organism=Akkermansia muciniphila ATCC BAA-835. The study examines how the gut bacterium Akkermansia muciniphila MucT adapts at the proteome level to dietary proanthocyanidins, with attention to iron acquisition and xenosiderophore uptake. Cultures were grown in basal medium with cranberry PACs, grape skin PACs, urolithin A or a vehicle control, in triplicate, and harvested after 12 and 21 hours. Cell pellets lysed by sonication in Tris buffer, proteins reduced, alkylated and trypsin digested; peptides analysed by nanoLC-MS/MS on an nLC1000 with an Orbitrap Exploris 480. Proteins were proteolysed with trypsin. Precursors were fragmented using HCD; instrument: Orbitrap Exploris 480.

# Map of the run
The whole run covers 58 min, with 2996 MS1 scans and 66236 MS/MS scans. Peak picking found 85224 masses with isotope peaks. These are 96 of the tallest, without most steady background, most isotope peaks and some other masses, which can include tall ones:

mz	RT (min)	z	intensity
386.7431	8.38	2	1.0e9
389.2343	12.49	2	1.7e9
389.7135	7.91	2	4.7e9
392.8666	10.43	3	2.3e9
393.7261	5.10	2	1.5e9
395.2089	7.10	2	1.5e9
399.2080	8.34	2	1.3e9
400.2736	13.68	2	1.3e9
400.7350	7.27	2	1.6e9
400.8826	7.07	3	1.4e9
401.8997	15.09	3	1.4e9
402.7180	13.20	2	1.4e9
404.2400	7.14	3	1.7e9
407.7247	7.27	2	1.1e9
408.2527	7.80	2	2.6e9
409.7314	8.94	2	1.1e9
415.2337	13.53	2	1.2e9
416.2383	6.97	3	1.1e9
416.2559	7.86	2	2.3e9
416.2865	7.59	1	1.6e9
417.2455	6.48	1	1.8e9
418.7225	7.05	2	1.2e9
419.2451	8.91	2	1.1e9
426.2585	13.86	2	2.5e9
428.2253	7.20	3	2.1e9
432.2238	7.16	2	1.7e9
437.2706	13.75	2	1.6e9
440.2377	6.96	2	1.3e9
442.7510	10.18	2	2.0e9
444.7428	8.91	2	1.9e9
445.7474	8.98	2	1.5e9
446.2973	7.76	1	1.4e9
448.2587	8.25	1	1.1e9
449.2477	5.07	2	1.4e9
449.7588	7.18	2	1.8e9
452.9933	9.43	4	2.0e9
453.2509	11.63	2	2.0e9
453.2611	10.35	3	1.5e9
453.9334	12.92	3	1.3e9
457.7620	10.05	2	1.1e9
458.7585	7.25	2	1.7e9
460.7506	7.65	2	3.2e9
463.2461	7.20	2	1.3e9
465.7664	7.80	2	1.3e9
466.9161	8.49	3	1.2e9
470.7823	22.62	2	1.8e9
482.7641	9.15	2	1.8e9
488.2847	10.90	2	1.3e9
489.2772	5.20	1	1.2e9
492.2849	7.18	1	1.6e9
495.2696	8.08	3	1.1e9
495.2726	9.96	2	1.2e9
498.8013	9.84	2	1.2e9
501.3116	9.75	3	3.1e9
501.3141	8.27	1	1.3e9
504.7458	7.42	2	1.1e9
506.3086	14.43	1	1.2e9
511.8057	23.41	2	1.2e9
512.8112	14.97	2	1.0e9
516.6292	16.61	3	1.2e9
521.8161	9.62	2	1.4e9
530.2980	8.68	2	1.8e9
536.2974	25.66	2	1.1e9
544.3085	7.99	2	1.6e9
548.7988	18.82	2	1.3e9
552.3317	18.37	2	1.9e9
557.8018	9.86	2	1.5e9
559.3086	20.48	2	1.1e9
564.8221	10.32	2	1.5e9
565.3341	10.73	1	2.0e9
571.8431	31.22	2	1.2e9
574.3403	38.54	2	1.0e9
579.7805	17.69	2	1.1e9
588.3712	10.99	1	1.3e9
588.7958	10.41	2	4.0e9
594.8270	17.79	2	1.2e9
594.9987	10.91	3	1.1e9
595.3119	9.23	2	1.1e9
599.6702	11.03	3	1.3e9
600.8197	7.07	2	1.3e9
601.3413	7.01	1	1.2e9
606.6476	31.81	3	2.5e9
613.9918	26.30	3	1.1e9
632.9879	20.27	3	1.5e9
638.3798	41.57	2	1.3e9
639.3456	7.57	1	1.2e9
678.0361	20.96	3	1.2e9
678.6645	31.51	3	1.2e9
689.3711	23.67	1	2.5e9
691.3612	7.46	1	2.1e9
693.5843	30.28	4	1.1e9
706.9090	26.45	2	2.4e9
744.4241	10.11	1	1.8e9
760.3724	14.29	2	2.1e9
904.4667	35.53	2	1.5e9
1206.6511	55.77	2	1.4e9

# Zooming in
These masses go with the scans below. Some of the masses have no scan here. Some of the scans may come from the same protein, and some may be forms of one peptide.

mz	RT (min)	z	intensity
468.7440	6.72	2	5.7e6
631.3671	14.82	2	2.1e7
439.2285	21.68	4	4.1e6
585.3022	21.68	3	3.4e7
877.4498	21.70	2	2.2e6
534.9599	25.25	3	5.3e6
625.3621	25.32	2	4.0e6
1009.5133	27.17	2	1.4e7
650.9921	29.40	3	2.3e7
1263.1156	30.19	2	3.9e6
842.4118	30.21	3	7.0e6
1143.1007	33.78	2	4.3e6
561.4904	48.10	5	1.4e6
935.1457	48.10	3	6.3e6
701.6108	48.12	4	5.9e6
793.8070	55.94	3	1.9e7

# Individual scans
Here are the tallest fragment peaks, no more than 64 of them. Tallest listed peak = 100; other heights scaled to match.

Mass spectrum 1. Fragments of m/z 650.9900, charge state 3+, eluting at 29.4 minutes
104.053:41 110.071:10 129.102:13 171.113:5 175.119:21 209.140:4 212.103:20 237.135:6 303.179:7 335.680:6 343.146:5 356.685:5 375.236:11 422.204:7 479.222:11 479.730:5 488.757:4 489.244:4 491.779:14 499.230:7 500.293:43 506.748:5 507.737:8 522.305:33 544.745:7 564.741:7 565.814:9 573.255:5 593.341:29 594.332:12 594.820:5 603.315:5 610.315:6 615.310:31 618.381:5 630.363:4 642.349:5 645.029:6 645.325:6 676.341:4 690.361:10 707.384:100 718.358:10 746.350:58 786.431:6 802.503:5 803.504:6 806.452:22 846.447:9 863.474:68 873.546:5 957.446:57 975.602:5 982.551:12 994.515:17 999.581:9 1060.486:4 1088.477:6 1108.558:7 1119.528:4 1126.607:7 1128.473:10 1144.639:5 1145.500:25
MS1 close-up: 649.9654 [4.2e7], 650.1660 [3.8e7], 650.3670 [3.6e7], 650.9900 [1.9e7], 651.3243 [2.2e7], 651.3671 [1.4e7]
Top candidate: LTREDMPNMGVNAFTVR, probability 0.99
Annotated peaks: [(175.119, "y1"), (375.236, "y3"), (522.305, "y4"), (593.341, "y5"), (707.384, "y6"), (806.452, "y7"), (863.474, "y8"), (994.515, "y9"), (1108.558, "y10"), (603.315, "y11++"), (615.310, "b5"), (746.350, "b6"), (422.204, "b7++"), (957.446, "b8"), (479.222, "b8++"), (1088.477, "b9"), (544.745, "b9++"), (1145.500, "b10"), (573.255, "b10++"), (690.361, "y6-NH3"), (846.447, "y8-NH3"), (488.757, "y9-H2O++"), (489.244, "y9-NH3++"), (1128.473, "b10-NH3"), (564.741, "b10-NH3++"), (718.358, "a6"), (1060.486, "a9"), (212.103, "internal PN"), (343.146, "internal MPN"), (499.230, "internal PNMGV"), (104.053, "immonium M")]

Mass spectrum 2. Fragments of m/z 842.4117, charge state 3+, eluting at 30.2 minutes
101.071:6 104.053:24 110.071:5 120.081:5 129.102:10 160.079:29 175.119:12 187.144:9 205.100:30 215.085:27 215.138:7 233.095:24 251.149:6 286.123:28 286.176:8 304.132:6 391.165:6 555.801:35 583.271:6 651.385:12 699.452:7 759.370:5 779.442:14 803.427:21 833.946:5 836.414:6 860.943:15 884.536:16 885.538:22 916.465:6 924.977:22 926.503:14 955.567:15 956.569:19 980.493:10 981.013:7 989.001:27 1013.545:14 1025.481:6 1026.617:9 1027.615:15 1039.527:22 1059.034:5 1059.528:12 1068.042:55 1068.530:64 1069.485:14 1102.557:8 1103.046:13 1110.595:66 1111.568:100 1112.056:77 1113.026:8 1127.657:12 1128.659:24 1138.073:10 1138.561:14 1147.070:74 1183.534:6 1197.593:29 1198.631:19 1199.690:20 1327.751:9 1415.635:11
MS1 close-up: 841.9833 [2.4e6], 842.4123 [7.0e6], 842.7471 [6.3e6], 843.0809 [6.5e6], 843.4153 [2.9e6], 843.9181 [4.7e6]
Top candidate: MTASGTQQDRGPGQPSFQSLLYR, probability 0.99
Annotated peaks: [(175.119, "y1"), (651.385, "y5"), (779.442, "y6"), (926.503, "y7"), (1013.545, "y8"), (1110.595, "y9"), (555.801, "y9++"), (803.427, "y14++"), (860.943, "y15++"), (924.977, "y16++"), (989.001, "y17++"), (1039.527, "y18++"), (1068.042, "y19++"), (1147.070, "y21++"), (1197.593, "y22++"), (233.095, "b2"), (304.132, "b3"), (391.165, "b4"), (1415.635, "b14"), (916.465, "y16-NH3++"), (980.493, "y17-NH3++"), (1059.034, "y19-H2O++"), (1059.528, "y19-NH3++"), (1102.557, "y20-H2O++"), (1103.046, "y20-NH3++"), (1138.073, "y21-H2O++"), (1138.561, "y21-NH3++"), (215.085, "b2-H2O"), (286.123, "b3-H2O"), (205.100, "a2"), (836.414, "p-H2O+++"), (101.071, "immonium Q"), (104.053, "immonium M"), (120.081, "immonium F")]

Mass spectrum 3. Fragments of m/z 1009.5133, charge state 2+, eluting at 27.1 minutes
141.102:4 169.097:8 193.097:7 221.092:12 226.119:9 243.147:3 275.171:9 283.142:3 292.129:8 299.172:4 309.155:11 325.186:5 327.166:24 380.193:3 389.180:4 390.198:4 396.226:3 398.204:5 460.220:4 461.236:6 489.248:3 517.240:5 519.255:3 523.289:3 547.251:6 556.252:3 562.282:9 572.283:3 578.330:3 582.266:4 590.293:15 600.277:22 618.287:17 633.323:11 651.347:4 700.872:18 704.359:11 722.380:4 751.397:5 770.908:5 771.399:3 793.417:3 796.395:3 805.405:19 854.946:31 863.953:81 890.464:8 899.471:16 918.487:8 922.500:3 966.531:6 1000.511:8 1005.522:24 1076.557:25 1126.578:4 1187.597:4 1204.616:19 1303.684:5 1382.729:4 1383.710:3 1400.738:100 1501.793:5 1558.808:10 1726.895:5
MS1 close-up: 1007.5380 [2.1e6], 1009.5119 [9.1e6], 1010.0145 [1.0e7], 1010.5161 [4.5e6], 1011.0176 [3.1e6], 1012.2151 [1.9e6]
Top candidate: GYAPAGTPVQASITAATADGAK, probability 0.99
Annotated peaks: [(275.171, "y3"), (390.198, "y4"), (461.236, "y5"), (562.282, "y6"), (633.323, "y7"), (704.359, "y8"), (805.405, "y9"), (918.487, "y10"), (1005.522, "y11"), (1076.557, "y12"), (1204.616, "y13"), (1303.684, "y14"), (1400.738, "y15"), (700.872, "y15++"), (1501.793, "y16"), (751.397, "y16++"), (1558.808, "y17"), (1726.895, "y19"), (863.953, "y19++"), (899.471, "y20++"), (221.092, "b2"), (292.129, "b3"), (389.180, "b4"), (460.220, "b5"), (517.240, "b6"), (618.287, "b7"), (1187.597, "y13-NH3"), (1382.729, "y15-H2O"), (1383.710, "y15-NH3"), (770.908, "y17-H2O++"), (771.399, "y17-NH3++"), (854.946, "y19-H2O++"), (890.464, "y20-H2O++"), (600.277, "b7-H2O"), (796.395, "b9-H2O"), (193.097, "a2"), (489.248, "a6"), (590.293, "a7"), (1000.511, "p-H2O++"), (141.102, "internal AP-CO"), (169.097, "internal AP"), (226.119, "internal PAG"), (299.172, "internal VQA"), (325.186, "internal PVQ"), (327.166, "internal PAGT"), (396.226, "internal PVQA"), (523.289, "internal PAGTPV")]

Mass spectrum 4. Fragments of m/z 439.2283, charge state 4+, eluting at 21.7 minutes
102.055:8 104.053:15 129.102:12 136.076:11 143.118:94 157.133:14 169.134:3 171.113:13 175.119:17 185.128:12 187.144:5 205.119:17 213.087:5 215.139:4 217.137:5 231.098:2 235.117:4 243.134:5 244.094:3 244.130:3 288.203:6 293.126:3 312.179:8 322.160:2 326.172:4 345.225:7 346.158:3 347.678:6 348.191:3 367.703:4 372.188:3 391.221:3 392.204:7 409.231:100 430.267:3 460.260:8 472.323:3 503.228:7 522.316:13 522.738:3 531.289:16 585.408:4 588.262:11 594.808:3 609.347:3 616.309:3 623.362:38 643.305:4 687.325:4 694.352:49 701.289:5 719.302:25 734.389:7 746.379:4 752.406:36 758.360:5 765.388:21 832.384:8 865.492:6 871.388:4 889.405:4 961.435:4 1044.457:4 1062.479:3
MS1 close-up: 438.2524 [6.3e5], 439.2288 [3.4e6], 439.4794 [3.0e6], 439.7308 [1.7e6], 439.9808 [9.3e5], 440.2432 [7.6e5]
Top candidate: GITDKDGAMIETIPHR, probability 0.99
Annotated peaks: [(175.119, "y1"), (312.179, "y2"), (409.231, "y3"), (205.119, "y3++"), (522.316, "y4"), (623.362, "y5"), (752.406, "y6"), (865.492, "y7"), (171.113, "b2"), (687.325, "b7"), (758.360, "b8"), (889.405, "b9"), (391.221, "y3-H2O"), (392.204, "y3-NH3"), (734.389, "y6-H2O"), (367.703, "y6-H2O++"), (871.388, "b9-H2O"), (143.118, "a2"), (187.144, "internal IT-CO"), (213.087, "internal ET-H2O"), (215.139, "internal IT"), (231.098, "internal ET"), (235.117, "internal PH"), (243.134, "internal IE"), (244.094, "internal DGA"), (244.130, "internal DK"), (372.188, "internal KDGA"), (102.055, "immonium E"), (104.053, "immonium M")]

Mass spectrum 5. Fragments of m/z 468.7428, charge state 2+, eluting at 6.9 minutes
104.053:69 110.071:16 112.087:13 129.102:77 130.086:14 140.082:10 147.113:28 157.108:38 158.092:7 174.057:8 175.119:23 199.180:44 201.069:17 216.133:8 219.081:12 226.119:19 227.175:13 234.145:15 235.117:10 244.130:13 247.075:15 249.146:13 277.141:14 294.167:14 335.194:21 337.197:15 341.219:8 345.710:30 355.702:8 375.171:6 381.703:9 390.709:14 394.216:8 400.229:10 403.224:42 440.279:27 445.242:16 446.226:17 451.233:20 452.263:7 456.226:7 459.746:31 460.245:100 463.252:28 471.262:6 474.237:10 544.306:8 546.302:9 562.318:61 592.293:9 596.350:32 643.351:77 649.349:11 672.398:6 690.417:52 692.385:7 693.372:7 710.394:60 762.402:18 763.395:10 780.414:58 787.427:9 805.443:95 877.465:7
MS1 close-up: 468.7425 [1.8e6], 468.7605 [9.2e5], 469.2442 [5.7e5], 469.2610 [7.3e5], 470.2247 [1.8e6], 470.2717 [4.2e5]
Top candidate: MDKVQTSK, probability 0.90
Annotated peaks: [(147.113, "y1"), (234.145, "y2"), (335.194, "y3"), (463.252, "y4"), (562.318, "y5"), (690.417, "y6"), (345.710, "y6++"), (805.443, "y7"), (403.224, "y7++"), (247.075, "b2"), (375.171, "b3"), (474.237, "b4"), (129.102, "y1-H2O"), (130.086, "y1-NH3"), (216.133, "y2-H2O"), (445.242, "y4-H2O"), (446.226, "y4-NH3"), (544.306, "y5-H2O"), (672.398, "y6-H2O"), (337.197, "y6-NH3++"), (787.427, "y7-H2O"), (394.216, "y7-H2O++"), (456.226, "b4-H2O"), (219.081, "a2"), (459.746, "p-H2O++"), (244.130, "internal DK"), (104.053, "immonium M")]
Probably co-isolated: RHPGGSLGR (2+, m/z 468.76): y1 175.119, b2 294.167, y6 546.302, b6 592.293, y7 643.351, b8 762.402, y8 780.414

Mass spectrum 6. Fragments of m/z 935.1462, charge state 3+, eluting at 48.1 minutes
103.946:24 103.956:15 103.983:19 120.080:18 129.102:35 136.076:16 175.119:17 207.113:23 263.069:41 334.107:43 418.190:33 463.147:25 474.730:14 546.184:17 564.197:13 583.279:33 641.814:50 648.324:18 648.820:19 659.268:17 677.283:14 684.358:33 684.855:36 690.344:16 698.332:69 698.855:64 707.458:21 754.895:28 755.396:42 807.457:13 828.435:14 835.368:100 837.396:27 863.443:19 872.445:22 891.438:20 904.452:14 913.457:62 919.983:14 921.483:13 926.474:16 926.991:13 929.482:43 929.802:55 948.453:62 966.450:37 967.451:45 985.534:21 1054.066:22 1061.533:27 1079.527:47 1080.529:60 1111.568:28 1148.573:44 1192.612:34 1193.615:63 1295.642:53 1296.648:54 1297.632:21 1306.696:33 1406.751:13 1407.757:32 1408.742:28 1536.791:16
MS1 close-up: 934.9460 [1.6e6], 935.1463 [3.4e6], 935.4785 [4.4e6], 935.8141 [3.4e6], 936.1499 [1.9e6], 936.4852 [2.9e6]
Top candidate: AYKDRYSNLGNLLFSLLHDSSYAR, probability 0.90
Annotated peaks: [(175.119, "y1"), (583.279, "y5"), (835.368, "y7"), (418.190, "y7++"), (948.453, "y8"), (474.730, "y8++"), (1061.533, "y9"), (1148.573, "y10"), (1295.642, "y11"), (648.324, "y11++"), (1408.742, "y12"), (1111.568, "b9"), (641.814, "b11++"), (754.895, "b13++"), (828.435, "b14++"), (863.443, "b15-NH3++"), (919.983, "b16-NH3++"), (207.113, "a2"), (929.482, "p-NH3+++"), (120.080, "immonium F"), (136.076, "immonium Y"), (648.820, "y11++ isotope"), (755.396, "b13++ isotope"), (1296.648, "y11 isotope")]
Probably co-isolated: M[Oxidation]DAETLLLETEESMLK (2+, m/z 934.95): b2 263.069, b3 334.107, b4 463.147, b5 564.197, b6 677.283, y8 966.450, y9 1079.527, y10 1192.612, y12 1406.751

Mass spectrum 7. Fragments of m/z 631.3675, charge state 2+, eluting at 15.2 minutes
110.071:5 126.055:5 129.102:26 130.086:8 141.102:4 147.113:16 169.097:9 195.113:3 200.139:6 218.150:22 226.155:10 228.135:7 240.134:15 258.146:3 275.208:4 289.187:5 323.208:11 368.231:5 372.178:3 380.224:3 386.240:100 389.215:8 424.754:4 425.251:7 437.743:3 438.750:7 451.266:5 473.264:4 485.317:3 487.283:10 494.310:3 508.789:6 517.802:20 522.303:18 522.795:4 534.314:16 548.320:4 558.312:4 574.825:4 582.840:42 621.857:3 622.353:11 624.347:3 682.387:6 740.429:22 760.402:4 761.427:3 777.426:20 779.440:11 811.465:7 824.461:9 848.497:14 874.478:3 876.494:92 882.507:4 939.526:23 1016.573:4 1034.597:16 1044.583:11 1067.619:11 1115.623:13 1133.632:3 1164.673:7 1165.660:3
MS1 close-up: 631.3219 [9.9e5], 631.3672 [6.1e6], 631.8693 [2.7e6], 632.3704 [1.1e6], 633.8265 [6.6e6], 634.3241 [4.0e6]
Top candidate: INPLSIHPDKK, probability 0.99
Annotated peaks: [(147.113, "y1"), (275.208, "y2"), (487.283, "y4"), (624.347, "y5"), (824.461, "y7"), (1034.597, "y9"), (517.802, "y9++"), (574.825, "y10++"), (228.135, "b2"), (1115.623, "b10"), (558.312, "b10++"), (129.102, "y1-H2O"), (130.086, "y1-NH3"), (200.139, "a2"), (622.353, "p-H2O++"), (110.071, "immonium H")]

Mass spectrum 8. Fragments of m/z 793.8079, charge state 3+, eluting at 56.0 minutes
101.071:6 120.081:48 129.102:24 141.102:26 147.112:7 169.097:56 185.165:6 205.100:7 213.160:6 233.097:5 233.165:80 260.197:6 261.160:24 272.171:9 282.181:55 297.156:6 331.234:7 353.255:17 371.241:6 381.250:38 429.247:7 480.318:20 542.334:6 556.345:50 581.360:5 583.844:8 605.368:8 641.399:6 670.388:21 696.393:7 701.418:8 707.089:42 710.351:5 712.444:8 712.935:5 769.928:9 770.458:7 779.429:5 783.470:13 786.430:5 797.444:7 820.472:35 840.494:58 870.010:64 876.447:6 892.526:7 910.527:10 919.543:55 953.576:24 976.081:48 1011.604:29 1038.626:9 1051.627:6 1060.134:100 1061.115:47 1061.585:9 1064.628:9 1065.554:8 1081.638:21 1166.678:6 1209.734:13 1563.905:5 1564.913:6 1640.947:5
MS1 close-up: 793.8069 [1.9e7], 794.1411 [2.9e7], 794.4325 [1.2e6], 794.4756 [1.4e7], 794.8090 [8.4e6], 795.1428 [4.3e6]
Top candidate: FLPALVVTDTLKQLGLNPGAALK, probability 0.99
Annotated peaks: [(147.112, "y1"), (260.197, "y2"), (331.234, "y3"), (556.345, "y6"), (670.388, "y7"), (783.470, "y8"), (840.494, "y9"), (953.576, "y10"), (1081.638, "y11"), (1209.734, "y12"), (605.368, "y12++"), (712.444, "y14++"), (820.472, "y16++"), (870.010, "y17++"), (919.543, "y18++"), (976.081, "y19++"), (1011.604, "y20++"), (1060.134, "y21++"), (707.089, "y21+++"), (261.160, "b2"), (429.247, "b4"), (542.334, "b5"), (641.399, "b6"), (770.458, "b14++"), (129.102, "y1-H2O"), (910.527, "y18-H2O++"), (1051.627, "y21-NH3++"), (233.165, "a2"), (141.102, "internal PA-CO"), (169.097, "internal PA"), (185.165, "internal LV-CO"), (213.160, "internal LV"), (282.181, "internal LPA"), (297.156, "internal PGAA"), (381.250, "internal PALV"), (480.318, "internal PALVV"), (101.071, "immonium Q"), (120.081, "immonium F")]

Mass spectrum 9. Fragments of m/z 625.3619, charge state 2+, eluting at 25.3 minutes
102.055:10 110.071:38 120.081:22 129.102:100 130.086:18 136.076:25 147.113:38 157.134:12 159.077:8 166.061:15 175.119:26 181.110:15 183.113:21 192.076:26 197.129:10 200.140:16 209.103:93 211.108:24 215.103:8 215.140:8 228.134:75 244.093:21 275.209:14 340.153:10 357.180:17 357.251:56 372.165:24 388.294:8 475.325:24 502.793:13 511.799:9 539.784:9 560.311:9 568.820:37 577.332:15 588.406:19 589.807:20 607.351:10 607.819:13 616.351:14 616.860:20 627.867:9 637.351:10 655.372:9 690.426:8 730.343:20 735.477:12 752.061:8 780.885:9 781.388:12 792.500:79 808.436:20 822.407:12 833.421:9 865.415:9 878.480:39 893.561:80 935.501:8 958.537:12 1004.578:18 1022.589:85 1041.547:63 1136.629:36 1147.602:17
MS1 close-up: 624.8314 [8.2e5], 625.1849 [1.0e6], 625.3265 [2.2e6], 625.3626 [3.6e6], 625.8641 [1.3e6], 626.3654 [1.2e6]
Top candidate: LNETGFLSLKK, probability 0.99
Annotated peaks: [(147.113, "y1"), (275.209, "y2"), (388.294, "y3"), (475.325, "y4"), (588.406, "y5"), (735.477, "y6"), (792.500, "y7"), (1022.589, "y9"), (511.799, "y9++"), (1136.629, "y10"), (568.820, "y10++"), (228.134, "b2"), (357.180, "b3"), (129.102, "y1-H2O"), (130.086, "y1-NH3"), (1004.578, "y9-H2O"), (502.793, "y9-H2O++"), (560.311, "y10-NH3++"), (211.108, "b2-NH3"), (340.153, "b3-NH3"), (200.140, "a2"), (616.351, "p-H2O++"), (159.077, "internal TG"), (244.093, "internal NE"), (102.055, "immonium E"), (120.081, "immonium F")]

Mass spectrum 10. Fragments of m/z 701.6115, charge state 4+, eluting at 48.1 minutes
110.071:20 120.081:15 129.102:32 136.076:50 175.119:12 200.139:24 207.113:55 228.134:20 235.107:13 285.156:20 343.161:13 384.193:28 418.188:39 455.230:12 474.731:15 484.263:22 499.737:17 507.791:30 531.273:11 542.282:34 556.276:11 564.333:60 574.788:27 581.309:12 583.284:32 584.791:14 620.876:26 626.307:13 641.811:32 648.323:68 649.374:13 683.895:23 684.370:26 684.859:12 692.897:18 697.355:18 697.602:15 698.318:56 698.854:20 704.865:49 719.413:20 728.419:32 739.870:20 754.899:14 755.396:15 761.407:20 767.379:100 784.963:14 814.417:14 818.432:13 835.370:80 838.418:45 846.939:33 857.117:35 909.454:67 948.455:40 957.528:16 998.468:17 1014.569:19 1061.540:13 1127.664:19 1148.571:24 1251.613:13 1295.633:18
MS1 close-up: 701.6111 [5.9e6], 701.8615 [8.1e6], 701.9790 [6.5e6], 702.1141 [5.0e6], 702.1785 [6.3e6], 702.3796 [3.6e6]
The same neutral mass as scan 6, in a different charge state and at about the same time. Shared peaks include scan 6's y7, y7++, y8, y8++, y9, y10, y11 and y11++.
Top candidate: AYKDRYSNLGNLLFSLLHDSSYAR, probability 0.99
Annotated peaks: [(175.119, "y1"), (583.284, "y5"), (835.370, "y7"), (418.188, "y7++"), (948.455, "y8"), (474.731, "y8++"), (1061.540, "y9"), (531.273, "y9++"), (1148.571, "y10"), (574.788, "y10++"), (1295.633, "y11"), (648.323, "y11++"), (704.865, "y12++"), (761.407, "y13++"), (818.432, "y14++"), (846.939, "y15++"), (814.417, "y21+++"), (857.117, "y22+++"), (235.107, "b2"), (998.468, "b8"), (499.737, "b8++"), (556.276, "b9++"), (584.791, "b10++"), (641.811, "b11++"), (754.899, "b13++"), (838.418, "y15-NH3++"), (207.113, "a2"), (697.355, "p-NH3++++"), (200.139, "internal NL-CO"), (228.134, "internal NL"), (285.156, "internal NLG"), (110.071, "immonium H"), (120.081, "immonium F"), (136.076, "immonium Y"), (697.602, "p-NH3++++ isotope"), (755.396, "b13++ isotope")]

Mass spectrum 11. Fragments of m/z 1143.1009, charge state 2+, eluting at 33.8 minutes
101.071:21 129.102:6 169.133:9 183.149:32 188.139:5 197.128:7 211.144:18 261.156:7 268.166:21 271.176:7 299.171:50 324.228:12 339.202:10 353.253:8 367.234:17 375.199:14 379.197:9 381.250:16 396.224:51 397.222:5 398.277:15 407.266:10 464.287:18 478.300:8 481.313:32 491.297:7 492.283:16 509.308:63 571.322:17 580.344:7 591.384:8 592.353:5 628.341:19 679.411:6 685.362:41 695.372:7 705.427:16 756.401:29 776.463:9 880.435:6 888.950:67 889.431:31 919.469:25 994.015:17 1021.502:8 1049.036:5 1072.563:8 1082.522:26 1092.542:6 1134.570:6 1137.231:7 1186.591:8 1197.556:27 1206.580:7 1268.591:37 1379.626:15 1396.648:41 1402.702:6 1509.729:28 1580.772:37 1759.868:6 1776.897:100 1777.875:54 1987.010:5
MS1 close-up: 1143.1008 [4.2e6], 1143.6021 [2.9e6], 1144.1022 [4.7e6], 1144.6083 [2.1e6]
Top candidate: LGQPIPVAIQADYYAGGPVNGGK, probability 0.99
Annotated peaks: [(261.156, "y3"), (375.199, "y4"), (571.322, "y6"), (628.341, "y7"), (685.362, "y8"), (756.401, "y9"), (919.469, "y10"), (1082.522, "y11"), (1197.556, "y12"), (1268.591, "y13"), (1396.648, "y14"), (1509.729, "y15"), (1580.772, "y16"), (1776.897, "y18"), (888.950, "y18++"), (1987.010, "y20"), (994.015, "y20++"), (299.171, "b3"), (396.224, "b4"), (509.308, "b5"), (705.427, "b7"), (776.463, "b8"), (129.102, "y1-H2O"), (1379.626, "y14-NH3"), (1759.868, "y18-NH3"), (880.435, "y18-NH3++"), (1049.036, "y21-H2O++"), (379.197, "b4-NH3"), (491.297, "b5-H2O"), (492.283, "b5-NH3"), (271.176, "a3"), (481.313, "a5"), (169.133, "internal PV-CO"), (183.149, "internal PI-CO"), (197.128, "internal PV"), (211.144, "internal PI"), (268.166, "internal PVA"), (339.202, "internal QPI"), (381.250, "internal IPVA"), (407.266, "internal PIPV"), (478.300, "internal PIPVA"), (580.344, "internal PVAIQA"), (591.384, "internal PIPVAI"), (101.071, "immonium Q")]

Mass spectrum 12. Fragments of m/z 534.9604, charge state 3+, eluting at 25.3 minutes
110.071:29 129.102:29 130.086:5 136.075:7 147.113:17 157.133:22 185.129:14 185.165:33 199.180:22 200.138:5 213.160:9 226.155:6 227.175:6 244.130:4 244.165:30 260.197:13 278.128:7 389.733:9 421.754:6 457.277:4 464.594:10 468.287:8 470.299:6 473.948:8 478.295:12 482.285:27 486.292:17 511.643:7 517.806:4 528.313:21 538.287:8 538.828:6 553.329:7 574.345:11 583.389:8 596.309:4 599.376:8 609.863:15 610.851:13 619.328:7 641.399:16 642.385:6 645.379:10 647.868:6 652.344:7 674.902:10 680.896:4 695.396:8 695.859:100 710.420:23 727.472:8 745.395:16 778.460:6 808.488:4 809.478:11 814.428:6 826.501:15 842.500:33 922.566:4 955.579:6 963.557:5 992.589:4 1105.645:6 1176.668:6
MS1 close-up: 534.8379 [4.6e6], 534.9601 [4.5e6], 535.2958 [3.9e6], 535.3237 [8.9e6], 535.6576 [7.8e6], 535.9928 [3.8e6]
Top candidate: LVSLDRQTALVECR, probability 0.90
Annotated peaks: [(278.128, "y2"), (619.328, "y5"), (538.287, "y9++"), (652.344, "y11++"), (695.859, "y12++"), (745.395, "y13++"), (213.160, "b2"), (185.165, "a2")]
Probably co-isolated: LLDKLPEIK (2+, m/z 534.84): y1 147.113, b2 227.175, y2 260.197, b4 470.299, y4 486.292, y5 599.376, y6 727.472, b7 809.478, y7 842.500, b8 922.566, y8 955.579

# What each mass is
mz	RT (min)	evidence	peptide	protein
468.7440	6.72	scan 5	MDKVQTSK	Alpha-2-macroglobulin domain protein (B2ULJ9)
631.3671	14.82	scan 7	INPLSIHPDKK	Alpha-2-macroglobulin domain protein (B2ULJ9)
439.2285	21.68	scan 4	GITDKDGAMIETIPHR	Alpha-2-macroglobulin domain protein (B2ULJ9)
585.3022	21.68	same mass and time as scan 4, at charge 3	GITDKDGAMIETIPHR	Alpha-2-macroglobulin domain protein (B2ULJ9)
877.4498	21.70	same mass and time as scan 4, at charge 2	GITDKDGAMIETIPHR	Alpha-2-macroglobulin domain protein (B2ULJ9)
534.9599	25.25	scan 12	LVSLDRQTALVECR	Alpha-2-macroglobulin domain protein (B2ULJ9)
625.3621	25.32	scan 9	LNETGFLSLKK	Alpha-2-macroglobulin domain protein (B2ULJ9)
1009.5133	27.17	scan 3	GYAPAGTPVQASITAATADGAK	Alpha-2-macroglobulin domain protein (B2ULJ9)
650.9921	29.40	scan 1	LTREDMPNMGVNAFTVR	Alpha-2-macroglobulin domain protein (B2ULJ9)
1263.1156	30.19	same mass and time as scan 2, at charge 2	MTASGTQQDRGPGQPSFQSLLYR	Alpha-2-macroglobulin domain protein (B2ULJ9)
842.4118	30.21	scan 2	MTASGTQQDRGPGQPSFQSLLYR	Alpha-2-macroglobulin domain protein (B2ULJ9)
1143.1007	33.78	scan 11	LGQPIPVAIQADYYAGGPVNGGK	Alpha-2-macroglobulin domain protein (B2ULJ9)
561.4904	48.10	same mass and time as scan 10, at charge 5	AYKDRYSNLGNLLFSLLHDSSYAR	Alpha-2-macroglobulin domain protein (B2ULJ9)
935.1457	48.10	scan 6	AYKDRYSNLGNLLFSLLHDSSYAR	Alpha-2-macroglobulin domain protein (B2ULJ9)
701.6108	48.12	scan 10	AYKDRYSNLGNLLFSLLHDSSYAR	Alpha-2-macroglobulin domain protein (B2ULJ9)
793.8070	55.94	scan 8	FLPALVVTDTLKQLGLNPGAALK	Alpha-2-macroglobulin domain protein (B2ULJ9)

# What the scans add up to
- Scans 1, 2, 3, 4, 5, 6, 7, 8, 9, 10, 11 and 12: 11 peptides of Alpha-2-macroglobulin domain protein (Amuc_1565, B2ULJ9). These scans cover residues 484-491, 496-519, 623-638, 812-834, 946-967, 1047-1057, 1093-1123, 1207-1240 and 1564-1586 of its 2125 residues.